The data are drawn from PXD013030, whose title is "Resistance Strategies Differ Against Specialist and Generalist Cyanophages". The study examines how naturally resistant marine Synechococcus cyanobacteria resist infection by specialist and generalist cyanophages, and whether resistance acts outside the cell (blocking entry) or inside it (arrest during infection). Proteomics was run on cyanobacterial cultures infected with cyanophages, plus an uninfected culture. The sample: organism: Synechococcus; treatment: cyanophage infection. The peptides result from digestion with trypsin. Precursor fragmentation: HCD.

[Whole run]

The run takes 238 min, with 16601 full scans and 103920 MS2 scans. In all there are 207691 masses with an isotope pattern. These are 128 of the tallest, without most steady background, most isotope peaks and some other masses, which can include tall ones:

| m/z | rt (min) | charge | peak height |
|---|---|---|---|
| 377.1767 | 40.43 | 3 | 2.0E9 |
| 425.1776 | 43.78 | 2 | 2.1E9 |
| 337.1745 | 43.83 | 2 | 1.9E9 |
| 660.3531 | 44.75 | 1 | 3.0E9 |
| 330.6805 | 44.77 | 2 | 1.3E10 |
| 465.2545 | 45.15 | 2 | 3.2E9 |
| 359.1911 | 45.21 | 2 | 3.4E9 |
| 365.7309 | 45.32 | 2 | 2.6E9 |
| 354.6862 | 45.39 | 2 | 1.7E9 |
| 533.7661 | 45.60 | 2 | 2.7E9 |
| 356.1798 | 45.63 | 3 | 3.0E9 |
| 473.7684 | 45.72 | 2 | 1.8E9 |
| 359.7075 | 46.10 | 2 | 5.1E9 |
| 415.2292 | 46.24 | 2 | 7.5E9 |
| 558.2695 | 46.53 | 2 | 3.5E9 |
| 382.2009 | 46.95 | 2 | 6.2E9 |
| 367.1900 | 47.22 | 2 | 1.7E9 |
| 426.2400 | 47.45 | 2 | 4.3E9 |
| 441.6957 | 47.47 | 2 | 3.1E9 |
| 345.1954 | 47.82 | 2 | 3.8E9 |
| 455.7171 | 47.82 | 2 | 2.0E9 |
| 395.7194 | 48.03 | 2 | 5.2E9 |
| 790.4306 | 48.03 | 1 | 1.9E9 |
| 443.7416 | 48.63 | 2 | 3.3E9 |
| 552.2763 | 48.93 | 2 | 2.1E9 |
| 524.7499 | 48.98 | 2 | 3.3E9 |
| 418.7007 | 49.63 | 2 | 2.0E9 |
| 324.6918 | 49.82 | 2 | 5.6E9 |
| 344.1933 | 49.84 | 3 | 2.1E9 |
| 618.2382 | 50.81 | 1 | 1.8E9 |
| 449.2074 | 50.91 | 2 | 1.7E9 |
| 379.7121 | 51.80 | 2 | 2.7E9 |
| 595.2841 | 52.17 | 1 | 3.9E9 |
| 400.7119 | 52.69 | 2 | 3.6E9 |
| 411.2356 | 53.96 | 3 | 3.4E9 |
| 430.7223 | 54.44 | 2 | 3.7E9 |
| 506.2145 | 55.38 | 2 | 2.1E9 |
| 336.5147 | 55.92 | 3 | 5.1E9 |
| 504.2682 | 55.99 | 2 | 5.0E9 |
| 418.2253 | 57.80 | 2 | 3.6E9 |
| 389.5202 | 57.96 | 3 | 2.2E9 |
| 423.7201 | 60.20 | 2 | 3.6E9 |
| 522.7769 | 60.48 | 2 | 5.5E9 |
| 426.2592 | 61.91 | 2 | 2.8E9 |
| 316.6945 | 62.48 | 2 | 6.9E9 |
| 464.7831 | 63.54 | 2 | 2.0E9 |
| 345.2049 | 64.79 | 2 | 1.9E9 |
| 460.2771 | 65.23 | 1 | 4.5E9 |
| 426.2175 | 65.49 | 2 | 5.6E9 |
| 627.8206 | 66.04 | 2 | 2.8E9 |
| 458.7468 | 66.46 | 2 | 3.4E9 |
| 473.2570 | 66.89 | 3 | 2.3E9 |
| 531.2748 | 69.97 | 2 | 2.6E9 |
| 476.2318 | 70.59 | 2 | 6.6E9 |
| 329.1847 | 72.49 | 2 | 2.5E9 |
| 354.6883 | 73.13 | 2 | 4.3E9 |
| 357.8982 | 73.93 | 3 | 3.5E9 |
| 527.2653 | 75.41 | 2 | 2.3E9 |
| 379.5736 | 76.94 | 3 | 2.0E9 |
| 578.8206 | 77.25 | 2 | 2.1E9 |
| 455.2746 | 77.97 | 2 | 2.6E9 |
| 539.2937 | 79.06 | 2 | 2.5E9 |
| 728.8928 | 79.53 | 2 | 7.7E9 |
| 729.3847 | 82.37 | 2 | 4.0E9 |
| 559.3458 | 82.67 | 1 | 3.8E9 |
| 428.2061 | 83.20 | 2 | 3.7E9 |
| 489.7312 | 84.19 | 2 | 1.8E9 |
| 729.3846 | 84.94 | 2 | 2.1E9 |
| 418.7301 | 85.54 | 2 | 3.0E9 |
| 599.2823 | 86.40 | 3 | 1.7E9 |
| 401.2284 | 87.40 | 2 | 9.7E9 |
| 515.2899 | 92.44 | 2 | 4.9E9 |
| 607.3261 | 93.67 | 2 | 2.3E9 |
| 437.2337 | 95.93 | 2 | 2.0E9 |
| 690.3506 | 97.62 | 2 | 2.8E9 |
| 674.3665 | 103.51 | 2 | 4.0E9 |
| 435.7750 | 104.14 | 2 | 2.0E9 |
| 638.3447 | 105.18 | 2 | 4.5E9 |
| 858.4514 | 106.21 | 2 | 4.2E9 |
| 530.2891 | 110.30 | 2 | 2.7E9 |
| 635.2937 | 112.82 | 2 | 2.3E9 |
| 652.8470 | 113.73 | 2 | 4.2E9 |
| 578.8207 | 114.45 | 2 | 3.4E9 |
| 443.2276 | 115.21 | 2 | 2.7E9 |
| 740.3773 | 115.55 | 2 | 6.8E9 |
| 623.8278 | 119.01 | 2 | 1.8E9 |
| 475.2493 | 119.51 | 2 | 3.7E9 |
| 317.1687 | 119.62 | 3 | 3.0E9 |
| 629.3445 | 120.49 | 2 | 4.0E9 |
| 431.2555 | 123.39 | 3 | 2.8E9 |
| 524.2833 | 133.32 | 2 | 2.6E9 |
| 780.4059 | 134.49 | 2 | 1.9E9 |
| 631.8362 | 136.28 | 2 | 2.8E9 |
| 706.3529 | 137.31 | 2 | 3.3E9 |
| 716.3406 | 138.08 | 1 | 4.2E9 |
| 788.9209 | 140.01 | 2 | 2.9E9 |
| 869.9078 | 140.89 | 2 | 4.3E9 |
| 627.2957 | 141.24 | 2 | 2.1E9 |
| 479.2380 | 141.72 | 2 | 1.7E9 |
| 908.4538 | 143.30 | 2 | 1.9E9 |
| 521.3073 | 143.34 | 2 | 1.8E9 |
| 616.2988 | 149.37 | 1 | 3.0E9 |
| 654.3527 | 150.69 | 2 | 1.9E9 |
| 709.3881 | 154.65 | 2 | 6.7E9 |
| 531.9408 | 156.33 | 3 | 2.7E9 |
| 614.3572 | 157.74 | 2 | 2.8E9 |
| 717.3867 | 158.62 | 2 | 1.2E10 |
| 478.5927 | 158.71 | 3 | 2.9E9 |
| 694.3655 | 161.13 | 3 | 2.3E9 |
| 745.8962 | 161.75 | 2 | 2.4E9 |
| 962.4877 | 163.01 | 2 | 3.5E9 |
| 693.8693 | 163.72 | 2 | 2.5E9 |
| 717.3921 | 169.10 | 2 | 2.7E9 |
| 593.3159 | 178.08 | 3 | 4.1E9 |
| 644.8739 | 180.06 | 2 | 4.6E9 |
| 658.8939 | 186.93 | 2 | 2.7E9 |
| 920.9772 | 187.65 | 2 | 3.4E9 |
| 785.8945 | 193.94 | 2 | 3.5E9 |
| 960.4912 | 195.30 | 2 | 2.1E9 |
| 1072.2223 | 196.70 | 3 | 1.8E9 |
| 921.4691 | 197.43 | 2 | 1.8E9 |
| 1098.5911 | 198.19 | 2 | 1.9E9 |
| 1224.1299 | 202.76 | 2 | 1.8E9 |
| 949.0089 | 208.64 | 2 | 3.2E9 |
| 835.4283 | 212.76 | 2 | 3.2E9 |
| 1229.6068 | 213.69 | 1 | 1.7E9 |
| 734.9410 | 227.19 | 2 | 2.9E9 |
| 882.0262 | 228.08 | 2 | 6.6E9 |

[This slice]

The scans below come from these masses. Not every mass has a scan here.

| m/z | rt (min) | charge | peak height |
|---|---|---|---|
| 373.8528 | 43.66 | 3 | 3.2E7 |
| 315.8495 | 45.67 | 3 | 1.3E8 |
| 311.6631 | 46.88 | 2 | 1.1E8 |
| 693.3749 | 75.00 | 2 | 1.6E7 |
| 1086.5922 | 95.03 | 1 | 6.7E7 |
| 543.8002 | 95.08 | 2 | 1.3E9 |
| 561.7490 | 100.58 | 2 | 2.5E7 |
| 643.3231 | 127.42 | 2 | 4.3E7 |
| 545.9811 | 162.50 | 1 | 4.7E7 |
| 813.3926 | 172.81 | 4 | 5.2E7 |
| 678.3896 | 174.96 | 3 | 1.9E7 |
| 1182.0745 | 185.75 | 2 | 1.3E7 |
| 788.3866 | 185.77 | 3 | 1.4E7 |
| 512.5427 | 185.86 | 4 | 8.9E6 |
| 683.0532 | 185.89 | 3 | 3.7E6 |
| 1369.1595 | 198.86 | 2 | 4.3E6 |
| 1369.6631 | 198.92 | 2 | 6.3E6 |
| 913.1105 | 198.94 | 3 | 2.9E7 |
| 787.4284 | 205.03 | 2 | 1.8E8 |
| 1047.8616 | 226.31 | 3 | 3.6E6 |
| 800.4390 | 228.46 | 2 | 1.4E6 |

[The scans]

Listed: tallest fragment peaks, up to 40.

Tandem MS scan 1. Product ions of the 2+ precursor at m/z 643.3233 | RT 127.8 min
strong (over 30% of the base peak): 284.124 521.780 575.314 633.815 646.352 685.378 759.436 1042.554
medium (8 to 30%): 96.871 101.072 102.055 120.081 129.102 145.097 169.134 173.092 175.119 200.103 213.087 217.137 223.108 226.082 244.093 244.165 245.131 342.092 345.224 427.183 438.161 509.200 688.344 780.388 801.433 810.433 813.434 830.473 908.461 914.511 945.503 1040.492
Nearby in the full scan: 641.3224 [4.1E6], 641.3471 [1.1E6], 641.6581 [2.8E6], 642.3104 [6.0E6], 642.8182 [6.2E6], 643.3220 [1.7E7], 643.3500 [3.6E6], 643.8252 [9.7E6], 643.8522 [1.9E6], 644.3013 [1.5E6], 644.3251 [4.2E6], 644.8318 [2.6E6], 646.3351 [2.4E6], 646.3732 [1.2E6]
Peak labels:
175.12: y1 +R
345.22: y3 +LG
575.31: y5 +TE
646.35: y6 +A
759.44: y7 +I
830.47: y8 +A
945.50: y9 +D
1042.55: y10 +P
521.78: y10^2+
244.09: b2 +EN
226.08: b2-H2O
438.16: b4-H2O
509.20: b5-H2O
102.06: a1
145.10: int(AT-CO)
173.09: int(AT)
213.09: int(PD)
284.12: int(PDA)
Candidate peptides: {"ENPDAIATELGR": "confident, 99%"}

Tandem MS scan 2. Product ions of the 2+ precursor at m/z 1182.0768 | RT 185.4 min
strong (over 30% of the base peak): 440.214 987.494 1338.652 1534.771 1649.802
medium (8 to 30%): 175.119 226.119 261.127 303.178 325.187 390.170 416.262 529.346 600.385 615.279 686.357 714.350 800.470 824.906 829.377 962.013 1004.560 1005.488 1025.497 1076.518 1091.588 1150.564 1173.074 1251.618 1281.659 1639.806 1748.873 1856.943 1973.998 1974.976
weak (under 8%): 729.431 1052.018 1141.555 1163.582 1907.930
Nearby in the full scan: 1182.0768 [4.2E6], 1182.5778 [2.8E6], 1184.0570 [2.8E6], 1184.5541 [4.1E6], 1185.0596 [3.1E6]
Peak labels:
175.12: y1 +R
303.18: y2 +Q
416.26: y3 +I
529.35: y4 +I
600.39: y5 +A
729.43: y6 +E
800.47: y7 +A
1004.56: y9 +GF
1091.59: y10 +S
1251.62: y11 +C[+57.0215]
1338.65: y12 +S
1534.77: y14 +PV
1649.80: y15 +D
1748.87: y16 +V
1974.00: y18 +PQ
987.49: y18^2+
1052.02: y19^2+ +E
261.13: b2 +LM[+15.9949]
390.17: b3 +E
615.28: b5 +PQ
714.35: b6 +V
829.38: b7 +D
1025.50: b9 +PV
686.36: a6
1173.07: precursor-H2O^2+
226.12: int(PQ)
325.19: int(PQV)
440.21: int(PQVD)
Candidate peptides: {"LM[+15.9949]EPQVDPVSC[+57.0215]SGFAEAIIQR": "confident, 99%"}

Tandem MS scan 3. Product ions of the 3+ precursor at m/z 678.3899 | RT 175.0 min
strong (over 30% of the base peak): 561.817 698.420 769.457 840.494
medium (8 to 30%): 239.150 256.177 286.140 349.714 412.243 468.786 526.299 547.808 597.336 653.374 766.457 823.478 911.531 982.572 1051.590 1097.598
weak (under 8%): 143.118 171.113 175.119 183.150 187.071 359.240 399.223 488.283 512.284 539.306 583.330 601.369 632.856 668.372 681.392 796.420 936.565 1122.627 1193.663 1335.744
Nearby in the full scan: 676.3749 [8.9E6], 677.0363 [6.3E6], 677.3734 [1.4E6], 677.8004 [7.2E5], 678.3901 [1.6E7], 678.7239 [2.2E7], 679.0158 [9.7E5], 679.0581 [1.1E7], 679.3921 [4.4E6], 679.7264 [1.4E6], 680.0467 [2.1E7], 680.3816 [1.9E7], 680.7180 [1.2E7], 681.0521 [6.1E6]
Peak labels:
175.12: y1 +R
359.24: y3 +LA
488.28: y4 +E
601.37: y5 +L
698.42: y6 +P
349.71: y6^2+
769.46: y7 +A
840.49: y8 +A
911.53: y9 +A
982.57: y10 +A
1097.60: y11 +D
256.18: b2 +VR
653.37: b7
766.46: b8 +L
823.48: b9 +G
412.24: b9^2+
936.57: b10 +L
468.79: b10^2+
1051.59: b11 +D
526.30: b11^2+
1122.63: b12 +A
561.82: b12^2+
1193.66: b13 +A
597.34: b13^2+
632.86: b14^2+ +A
1335.74: b15 +A
668.37: b15^2+
681.39: y6-NH3
239.15: b2-NH3
143.12: int(LG-CO)
171.11: int(LG)
187.07: int(DA)
286.14: int(GLD)
399.22: int(LGLD)
Candidate peptides: {"VRPGGSVLGLDAAAAPLELAR": "confident, 99%"}

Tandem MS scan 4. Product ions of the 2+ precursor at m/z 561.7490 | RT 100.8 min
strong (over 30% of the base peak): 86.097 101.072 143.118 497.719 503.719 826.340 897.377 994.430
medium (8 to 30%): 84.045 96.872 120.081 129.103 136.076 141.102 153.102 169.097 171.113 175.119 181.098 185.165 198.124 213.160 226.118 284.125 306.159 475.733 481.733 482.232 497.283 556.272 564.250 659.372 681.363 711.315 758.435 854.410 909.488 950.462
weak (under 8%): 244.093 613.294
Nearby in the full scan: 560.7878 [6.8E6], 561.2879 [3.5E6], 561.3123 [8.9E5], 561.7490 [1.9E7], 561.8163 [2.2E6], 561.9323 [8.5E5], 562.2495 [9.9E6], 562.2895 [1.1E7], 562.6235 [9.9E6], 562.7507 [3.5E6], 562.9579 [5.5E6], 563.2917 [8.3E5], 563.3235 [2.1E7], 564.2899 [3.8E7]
Peak labels:
175.12: y1 +R
306.16: y2 +M
564.25: y4 +EE
711.32: y5 +F
826.34: y6 +D
897.38: y7 +A
994.43: y8 +P
497.72: y8^2+
226.12: b2 +[+57.0215]-AP
101.07: a1
198.12: a2
141.10: int(PA-CO)
169.10: int(PA)
284.13: int(PAD)
84.05: Imm-E-H2O
120.08: Imm-F
Candidate peptides: {"[+57.0215]-APADFEEMR": "probable, 85%"}

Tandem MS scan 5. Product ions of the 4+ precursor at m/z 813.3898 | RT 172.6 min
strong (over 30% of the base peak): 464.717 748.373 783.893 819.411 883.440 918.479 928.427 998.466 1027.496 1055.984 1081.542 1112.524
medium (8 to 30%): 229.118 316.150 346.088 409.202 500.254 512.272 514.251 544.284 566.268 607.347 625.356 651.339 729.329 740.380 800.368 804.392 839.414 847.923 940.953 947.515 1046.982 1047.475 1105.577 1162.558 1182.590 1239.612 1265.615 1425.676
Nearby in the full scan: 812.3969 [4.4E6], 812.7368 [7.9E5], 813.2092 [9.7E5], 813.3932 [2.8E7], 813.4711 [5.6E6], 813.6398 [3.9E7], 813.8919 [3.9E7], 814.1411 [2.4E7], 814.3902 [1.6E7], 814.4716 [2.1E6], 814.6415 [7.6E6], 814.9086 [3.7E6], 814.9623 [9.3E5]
Peak labels:
947.52: y8
1105.58: y10 +SA
1265.62: y11 +C[+57.0215]
740.38: y13^2+ +TL
783.89: y14^2+ +S
847.92: y15^2+ +Q
883.44: y16^2+ +A
940.95: y17^2+ +D
998.47: y18^2+ +D
1055.98: y19^2+ +D
1112.52: y20^2+ +I
566.27: b5
729.33: b6 +Y
800.37: b7 +A
928.43: b8 +Q
464.72: b8^2+
1027.50: b9 +V
514.25: b9^2+
839.41: y15-NH3^2+
1046.98: y19-H2O^2+
1047.48: y19-NH3^2+
229.12: int(ID)
316.15: int(TVD)
346.09: int(DDD)
Candidate peptides: {"SNNHIYAQVIDDDAQSTLC[+57.0215]SASTVDKELR": "confident, 99%"}

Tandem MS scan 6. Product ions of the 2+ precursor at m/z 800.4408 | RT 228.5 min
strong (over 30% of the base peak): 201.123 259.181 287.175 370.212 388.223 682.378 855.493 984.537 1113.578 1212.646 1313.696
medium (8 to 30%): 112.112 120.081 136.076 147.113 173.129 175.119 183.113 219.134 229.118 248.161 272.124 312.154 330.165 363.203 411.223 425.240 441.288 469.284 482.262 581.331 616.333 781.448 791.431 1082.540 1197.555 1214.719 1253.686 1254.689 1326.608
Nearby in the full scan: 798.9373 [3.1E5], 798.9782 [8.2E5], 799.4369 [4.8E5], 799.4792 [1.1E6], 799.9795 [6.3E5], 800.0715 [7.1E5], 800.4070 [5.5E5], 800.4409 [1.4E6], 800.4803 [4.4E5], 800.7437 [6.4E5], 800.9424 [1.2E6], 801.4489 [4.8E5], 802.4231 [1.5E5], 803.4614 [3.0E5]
Peak labels:
175.12: y1 +R
855.49: y7
984.54: y8 +E
1113.58: y9 +E
1212.65: y10 +V
1313.70: y11 +T
287.18: b2 +[+26.0157]-FL
388.22: b3 +T
616.33: b5 +VE
370.21: b3-H2O
469.28: b4-H2O
259.18: a2
791.43: precursor-H2O^2+
173.13: int(TV-CO)
183.11: int(TV-H2O)
201.12: int(TV)
229.12: int(VE)
312.15: int(TVE-H2O)
330.17: int(TVE)
120.08: Imm-F
Candidate peptides: {"[+26.0157]-FLTVEEPLEEVLR": "likely, 80%"}

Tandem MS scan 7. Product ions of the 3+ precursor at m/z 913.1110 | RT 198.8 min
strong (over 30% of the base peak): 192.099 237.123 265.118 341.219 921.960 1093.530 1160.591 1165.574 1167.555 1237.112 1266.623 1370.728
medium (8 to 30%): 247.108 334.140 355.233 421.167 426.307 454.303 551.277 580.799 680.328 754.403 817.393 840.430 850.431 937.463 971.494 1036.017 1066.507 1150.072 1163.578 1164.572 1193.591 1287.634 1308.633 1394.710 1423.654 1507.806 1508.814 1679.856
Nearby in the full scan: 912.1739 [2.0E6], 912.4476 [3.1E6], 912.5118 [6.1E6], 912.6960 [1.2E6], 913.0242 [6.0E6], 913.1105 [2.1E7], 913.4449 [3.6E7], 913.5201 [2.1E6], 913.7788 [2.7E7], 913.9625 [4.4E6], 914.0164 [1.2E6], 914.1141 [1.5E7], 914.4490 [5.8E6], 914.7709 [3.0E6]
Peak labels:
680.33: y5
850.43: y7 +GL
937.46: y8 +S
1066.51: y9 +E
1167.56: y10 +T
1266.62: y11 +V
1394.71: y12 +K
1507.81: y13 +L
754.40: y13^2+
1679.86: y15 +GD
840.43: y15^2+
921.96: y16^2+ +Y
971.49: y17^2+ +V
1036.02: y18^2+ +E
1093.53: y19^2+ +D
1150.07: y20^2+ +L
1193.59: y21^2+ +S
1237.11: y22^2+ +S
1287.63: y23^2+ +T
265.12: b2 +YT
247.11: b2-H2O
334.14: b3-H2O
237.12: a2
1508.81: y13 isotope
Candidate peptides: {"YTSSLDEVYGDLKVTESGLEFQEK": "confident, 99%"}

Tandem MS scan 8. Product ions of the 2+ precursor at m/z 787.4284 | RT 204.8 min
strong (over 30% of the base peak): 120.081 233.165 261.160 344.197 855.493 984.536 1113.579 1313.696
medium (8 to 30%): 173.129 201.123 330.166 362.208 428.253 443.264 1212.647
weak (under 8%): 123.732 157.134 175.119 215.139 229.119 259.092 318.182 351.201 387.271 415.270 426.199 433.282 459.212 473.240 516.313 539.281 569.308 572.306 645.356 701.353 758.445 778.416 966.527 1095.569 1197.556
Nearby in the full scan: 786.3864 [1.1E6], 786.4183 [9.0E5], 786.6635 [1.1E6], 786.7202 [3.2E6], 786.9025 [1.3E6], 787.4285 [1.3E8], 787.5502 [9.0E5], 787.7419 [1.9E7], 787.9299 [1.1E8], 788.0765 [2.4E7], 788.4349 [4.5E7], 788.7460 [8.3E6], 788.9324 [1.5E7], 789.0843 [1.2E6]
Peak labels:
175.12: y1 +R
387.27: y3 +VL
516.31: y4 +E
645.36: y5 +E
758.45: y6 +L
855.49: y7 +P
428.25: y7^2+
984.54: y8 +E
1113.58: y9 +E
1212.65: y10 +V
1313.70: y11 +T
261.16: b2 +FL
362.21: b3 +T
966.53: y8-H2O
1095.57: y9-H2O
344.20: b3-H2O
443.26: b4-H2O
572.31: b5-H2O
701.35: b6-H2O
233.17: a2
778.42: precursor-H2O^2+
173.13: int(TV-CO)
201.12: int(TV)
215.14: int(LT)
229.12: int(VE)
259.09: int(EE)
330.17: int(TVE)
459.21: int(TVEE)
120.08: Imm-F
Candidate peptides: {"FLTVEEPLEEVLR": "confident, 99%"}

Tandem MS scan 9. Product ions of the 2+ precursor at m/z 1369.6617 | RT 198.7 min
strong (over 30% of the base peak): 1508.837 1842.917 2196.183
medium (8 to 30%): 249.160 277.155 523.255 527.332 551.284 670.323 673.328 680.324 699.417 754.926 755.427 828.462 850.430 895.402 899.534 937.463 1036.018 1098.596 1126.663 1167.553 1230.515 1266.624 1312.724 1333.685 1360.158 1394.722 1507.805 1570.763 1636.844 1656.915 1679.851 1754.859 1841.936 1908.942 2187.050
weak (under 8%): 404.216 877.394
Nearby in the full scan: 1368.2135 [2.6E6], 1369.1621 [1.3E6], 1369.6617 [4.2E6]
Peak labels:
404.22: y3 +QEK
551.28: y4 +F
680.32: y5 +E
850.43: y7 +GL
937.46: y8 +S
1167.55: y10 +TE
1266.62: y11 +V
1394.72: y12 +K
1507.81: y13 +L
1679.85: y15 +GD
1842.92: y16 +Y
1036.02: y18^2+ +EV
895.40: b8
1230.52: b11 +YGD
1570.76: b14 +LKV
2187.05: b20
877.39: b8-H2O
1360.16: precursor-H2O^2+
Candidate peptides: {"YTSSLDEVYGDLKVTESGLEFQEK via the M+1 peak": "confident, 99%"}

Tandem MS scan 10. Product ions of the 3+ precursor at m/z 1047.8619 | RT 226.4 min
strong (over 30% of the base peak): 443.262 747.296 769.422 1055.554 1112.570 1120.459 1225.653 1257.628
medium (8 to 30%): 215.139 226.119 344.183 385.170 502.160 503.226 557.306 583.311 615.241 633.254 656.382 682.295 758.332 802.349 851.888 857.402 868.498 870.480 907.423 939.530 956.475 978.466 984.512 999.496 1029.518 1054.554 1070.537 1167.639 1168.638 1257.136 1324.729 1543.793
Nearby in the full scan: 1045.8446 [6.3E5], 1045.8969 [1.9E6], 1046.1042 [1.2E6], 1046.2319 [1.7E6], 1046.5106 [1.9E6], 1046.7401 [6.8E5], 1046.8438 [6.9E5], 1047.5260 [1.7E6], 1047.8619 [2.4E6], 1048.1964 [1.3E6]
Peak labels:
443.26: y4
557.31: y5 +N
656.38: y6 +V
870.48: y8 +DV
984.51: y9 +N
1055.55: y10 +A
1112.57: y11 +G
1225.65: y12 +L
1324.73: y13 +V
633.25: b5
747.30: b6 +N
1120.46: b9 +PEF
502.16: b4-H2O
615.24: b5-H2O
226.12: int(PQ)
385.17: int(PATD)
583.31: int(PATDVV)
Candidate peptides: {"EM[+15.9949]DQINPEFPATDVVLVLGANDVVNPQAK via the M+2 peak": "probable, 90%"}

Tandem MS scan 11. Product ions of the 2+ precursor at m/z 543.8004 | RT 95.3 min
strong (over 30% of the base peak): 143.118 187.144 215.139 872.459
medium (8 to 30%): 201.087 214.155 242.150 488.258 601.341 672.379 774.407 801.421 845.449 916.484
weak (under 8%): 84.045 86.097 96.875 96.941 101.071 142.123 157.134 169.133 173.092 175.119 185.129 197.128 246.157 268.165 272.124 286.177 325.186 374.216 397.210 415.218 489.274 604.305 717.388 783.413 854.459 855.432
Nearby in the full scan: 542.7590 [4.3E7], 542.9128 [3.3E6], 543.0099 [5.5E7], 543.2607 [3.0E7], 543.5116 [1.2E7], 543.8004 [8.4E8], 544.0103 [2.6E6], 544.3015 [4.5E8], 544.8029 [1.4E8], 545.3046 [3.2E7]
Peak labels:
175.12: y1 +R
246.16: y2 +A
374.22: y3 +Q
488.26: y4 +N
601.34: y5 +I
672.38: y6 +A
801.42: y7 +E
872.46: y8 +A
215.14: b2 +TI
286.18: b3 +A
415.22: b4 +E
783.41: y7-H2O
855.43: y8-NH3
197.13: b2-H2O
268.17: b3-H2O
397.21: b4-H2O
187.14: a2
157.13: int(IA-CO)
173.09: int(AE-CO)
185.13: int(IA)
201.09: int(AE)
272.12: int(AEA)
84.05: Imm-E-H2O
86.10: Imm-L/I
101.07: Imm-Q
Candidate peptides: {"TIAEAINQAR": "confident, 99%"}

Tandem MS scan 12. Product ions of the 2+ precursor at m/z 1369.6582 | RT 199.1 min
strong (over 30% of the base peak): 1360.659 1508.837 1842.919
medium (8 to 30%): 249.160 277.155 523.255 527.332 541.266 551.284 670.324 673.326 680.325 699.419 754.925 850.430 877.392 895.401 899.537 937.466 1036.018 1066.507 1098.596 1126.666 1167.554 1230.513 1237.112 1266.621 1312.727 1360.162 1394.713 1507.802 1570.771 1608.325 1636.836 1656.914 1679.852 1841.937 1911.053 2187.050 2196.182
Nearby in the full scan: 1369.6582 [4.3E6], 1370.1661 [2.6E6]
Peak labels:
551.28: y4
680.33: y5 +E
850.43: y7 +GL
937.47: y8 +S
1066.51: y9 +E
1167.55: y10 +T
1266.62: y11 +V
1394.71: y12 +K
1507.80: y13 +L
1679.85: y15 +GD
1842.92: y16 +Y
1036.02: y18^2+ +EV
1237.11: y22^2+
895.40: b8
1230.51: b11 +YGD
1570.77: b14 +LKV
2187.05: b20
877.39: b8-H2O
1360.16: precursor-H2O^2+
1360.66: precursor-NH3^2+
Candidate peptides: {"YTSSLDEVYGDLKVTESGLEFQEK via the M+1 peak": "confident, 99%"}

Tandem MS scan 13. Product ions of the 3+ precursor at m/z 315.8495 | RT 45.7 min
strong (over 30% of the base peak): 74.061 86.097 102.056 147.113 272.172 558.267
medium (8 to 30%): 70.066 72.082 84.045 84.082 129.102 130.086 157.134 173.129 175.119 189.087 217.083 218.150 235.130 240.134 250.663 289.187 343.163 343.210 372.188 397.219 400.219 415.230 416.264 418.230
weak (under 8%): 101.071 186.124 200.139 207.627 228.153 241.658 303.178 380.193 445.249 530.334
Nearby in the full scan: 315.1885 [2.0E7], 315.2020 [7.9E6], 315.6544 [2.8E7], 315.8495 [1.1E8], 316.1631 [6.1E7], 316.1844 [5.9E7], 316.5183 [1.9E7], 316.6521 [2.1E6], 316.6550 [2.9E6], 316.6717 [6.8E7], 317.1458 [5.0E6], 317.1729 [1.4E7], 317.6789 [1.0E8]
Peak labels:
147.11: y1 +K
74.06: y1^2+
218.15: y2 +A
289.19: y3 +A
418.23: y4 +E
415.23: b4
400.22: b8^2+
129.10: y1-H2O
130.09: y1-NH3
200.14: y2-H2O
240.13: b2-NH3
397.22: b4-H2O
101.07: a1
84.05: Imm-E-H2O
84.08: Imm-K-NH3
86.10: Imm-L/I
102.06: Imm-E
Candidate peptides: {"[+57.0215]-AKASLEAAK": "possible, 60%", "AK[+57.0215]ASLEAAK": "unlikely, 10%"}

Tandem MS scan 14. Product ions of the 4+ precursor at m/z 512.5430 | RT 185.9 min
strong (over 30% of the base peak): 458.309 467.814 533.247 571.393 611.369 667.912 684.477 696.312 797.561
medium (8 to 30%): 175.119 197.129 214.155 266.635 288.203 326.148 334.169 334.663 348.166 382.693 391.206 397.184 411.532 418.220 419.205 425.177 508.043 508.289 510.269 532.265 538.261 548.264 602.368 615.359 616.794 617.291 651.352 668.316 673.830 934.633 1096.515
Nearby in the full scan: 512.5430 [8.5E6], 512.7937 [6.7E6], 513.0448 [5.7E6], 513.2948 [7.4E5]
Peak labels:
175.12: y1 +R
288.20: y2 +I
458.31: y4 +GL
571.39: y5 +L
684.48: y6 +L
797.56: y7 +L
467.81: y8^2+ +H
611.37: y11^2+ +GTE
667.91: y12^2+ +I
602.37: y11-H2O^2+
418.22: b4-H2O
419.21: b4-NH3
532.27: b5-H2O
533.25: b5-NH3
266.64: b5-H2O^2+
696.31: b6-NH3
348.17: b6-H2O^2+
1096.52: b10-NH3
548.26: b10-H2O^2+
616.79: b11-H2O^2+
617.29: b11-NH3^2+
673.83: b12-NH3^2+
214.16: a2
508.04: precursor-H2O^4+
508.29: precursor-NH3^4+
425.18: int(GTEH)
Candidate peptides: {"QLGHNYIGTEHLLLGLIR": "confident, 99%"}

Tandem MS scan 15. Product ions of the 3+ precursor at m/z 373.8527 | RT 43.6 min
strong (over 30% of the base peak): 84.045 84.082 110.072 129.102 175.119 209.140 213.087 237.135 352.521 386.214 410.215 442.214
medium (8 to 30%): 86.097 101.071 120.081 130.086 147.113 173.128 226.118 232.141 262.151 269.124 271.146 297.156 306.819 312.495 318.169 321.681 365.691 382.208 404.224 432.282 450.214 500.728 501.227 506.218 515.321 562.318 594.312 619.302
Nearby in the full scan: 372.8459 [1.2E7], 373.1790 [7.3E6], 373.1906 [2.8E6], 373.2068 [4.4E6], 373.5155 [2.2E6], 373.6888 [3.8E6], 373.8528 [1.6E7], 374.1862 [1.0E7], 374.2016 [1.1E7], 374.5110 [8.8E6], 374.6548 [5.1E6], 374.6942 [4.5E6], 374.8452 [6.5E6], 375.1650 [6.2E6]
Peak labels:
175.12: y1 +R
450.21: y4 +AGM[+15.9949]
442.21: y8^2+
237.14: b2 +HV
386.21: y4-CH4SO
594.31: y6-CH4SO
410.22: y8-CH4SO^2+
209.14: a2
352.52: precursor-CH4SO^3+
297.16: int(PQA)
84.05: Imm-Q-NH3
101.07: Imm-Q
110.07: Imm-H
Candidate peptides: {"HVPQAHAGM[+15.9949]R": "probable, 90%"}

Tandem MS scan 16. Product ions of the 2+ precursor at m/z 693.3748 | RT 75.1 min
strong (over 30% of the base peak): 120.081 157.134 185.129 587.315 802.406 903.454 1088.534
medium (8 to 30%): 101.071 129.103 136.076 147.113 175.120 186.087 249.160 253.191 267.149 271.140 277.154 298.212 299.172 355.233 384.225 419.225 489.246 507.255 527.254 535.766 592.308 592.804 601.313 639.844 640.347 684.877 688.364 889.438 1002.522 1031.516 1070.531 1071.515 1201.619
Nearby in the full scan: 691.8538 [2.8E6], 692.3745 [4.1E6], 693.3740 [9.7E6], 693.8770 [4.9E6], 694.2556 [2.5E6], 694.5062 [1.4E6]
Peak labels:
147.11: y1 +K
419.23: y5
587.32: y7 +PA
688.36: y8 +T
802.41: y9 +N
903.45: y10 +T
1031.52: y11 +Q
1088.53: y12 +G
1201.62: y13 +I
601.31: y13^2+
185.13: b2 +AL
298.21: b3 +I
355.23: b4 +G
129.10: y1-H2O
507.26: y11-H2O^2+
1070.53: y12-H2O
1071.52: y12-NH3
535.77: y12-H2O^2+
592.31: y13-H2O^2+
592.80: y13-NH3^2+
157.13: a2
186.09: int(GQ)
299.17: int(IGQ)
101.07: Imm-Q
Candidate peptides: {"ALIGQTNTPASGGAK": "confident, 99%"}

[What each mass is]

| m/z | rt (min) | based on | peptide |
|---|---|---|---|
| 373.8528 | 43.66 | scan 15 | HVPQAHAGM[+15.9949]R |
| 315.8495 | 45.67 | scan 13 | [+57.0215]-AKASLEAAK (uncertain) |
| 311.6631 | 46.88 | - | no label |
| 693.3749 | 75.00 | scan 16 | ALIGQTNTPASGGAK |
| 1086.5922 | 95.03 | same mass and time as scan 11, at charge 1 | TIAEAINQAR |
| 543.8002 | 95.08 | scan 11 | TIAEAINQAR |
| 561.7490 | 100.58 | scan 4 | [+57.0215]-APADFEEMR |
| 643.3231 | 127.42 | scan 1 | ENPDAIATELGR |
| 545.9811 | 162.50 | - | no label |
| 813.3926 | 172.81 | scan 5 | SNNHIYAQVIDDDAQSTLC[+57.0215]SASTVDKELR |
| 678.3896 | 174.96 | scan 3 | VRPGGSVLGLDAAAAPLELAR |
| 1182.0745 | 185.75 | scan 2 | LM[+15.9949]EPQVDPVSC[+57.0215]SGFAEAIIQR |
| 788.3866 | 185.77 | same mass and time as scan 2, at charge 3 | LM[+15.9949]EPQVDPVSC[+57.0215]SGFAEAIIQR |
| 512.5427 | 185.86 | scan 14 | QLGHNYIGTEHLLLGLIR |
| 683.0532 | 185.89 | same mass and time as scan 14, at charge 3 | QLGHNYIGTEHLLLGLIR |
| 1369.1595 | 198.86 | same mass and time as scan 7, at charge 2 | YTSSLDEVYGDLKVTESGLEFQEK |
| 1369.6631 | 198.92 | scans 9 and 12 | YTSSLDEVYGDLKVTESGLEFQEK via the M+1 peak |
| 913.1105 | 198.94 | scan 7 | YTSSLDEVYGDLKVTESGLEFQEK |
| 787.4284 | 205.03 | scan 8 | FLTVEEPLEEVLR |
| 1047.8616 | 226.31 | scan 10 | EM[+15.9949]DQINPEFPATDVVLVLGANDVVNPQAK via the M+2 peak |
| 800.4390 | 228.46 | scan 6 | [+26.0157]-FLTVEEPLEEVLR (uncertain) |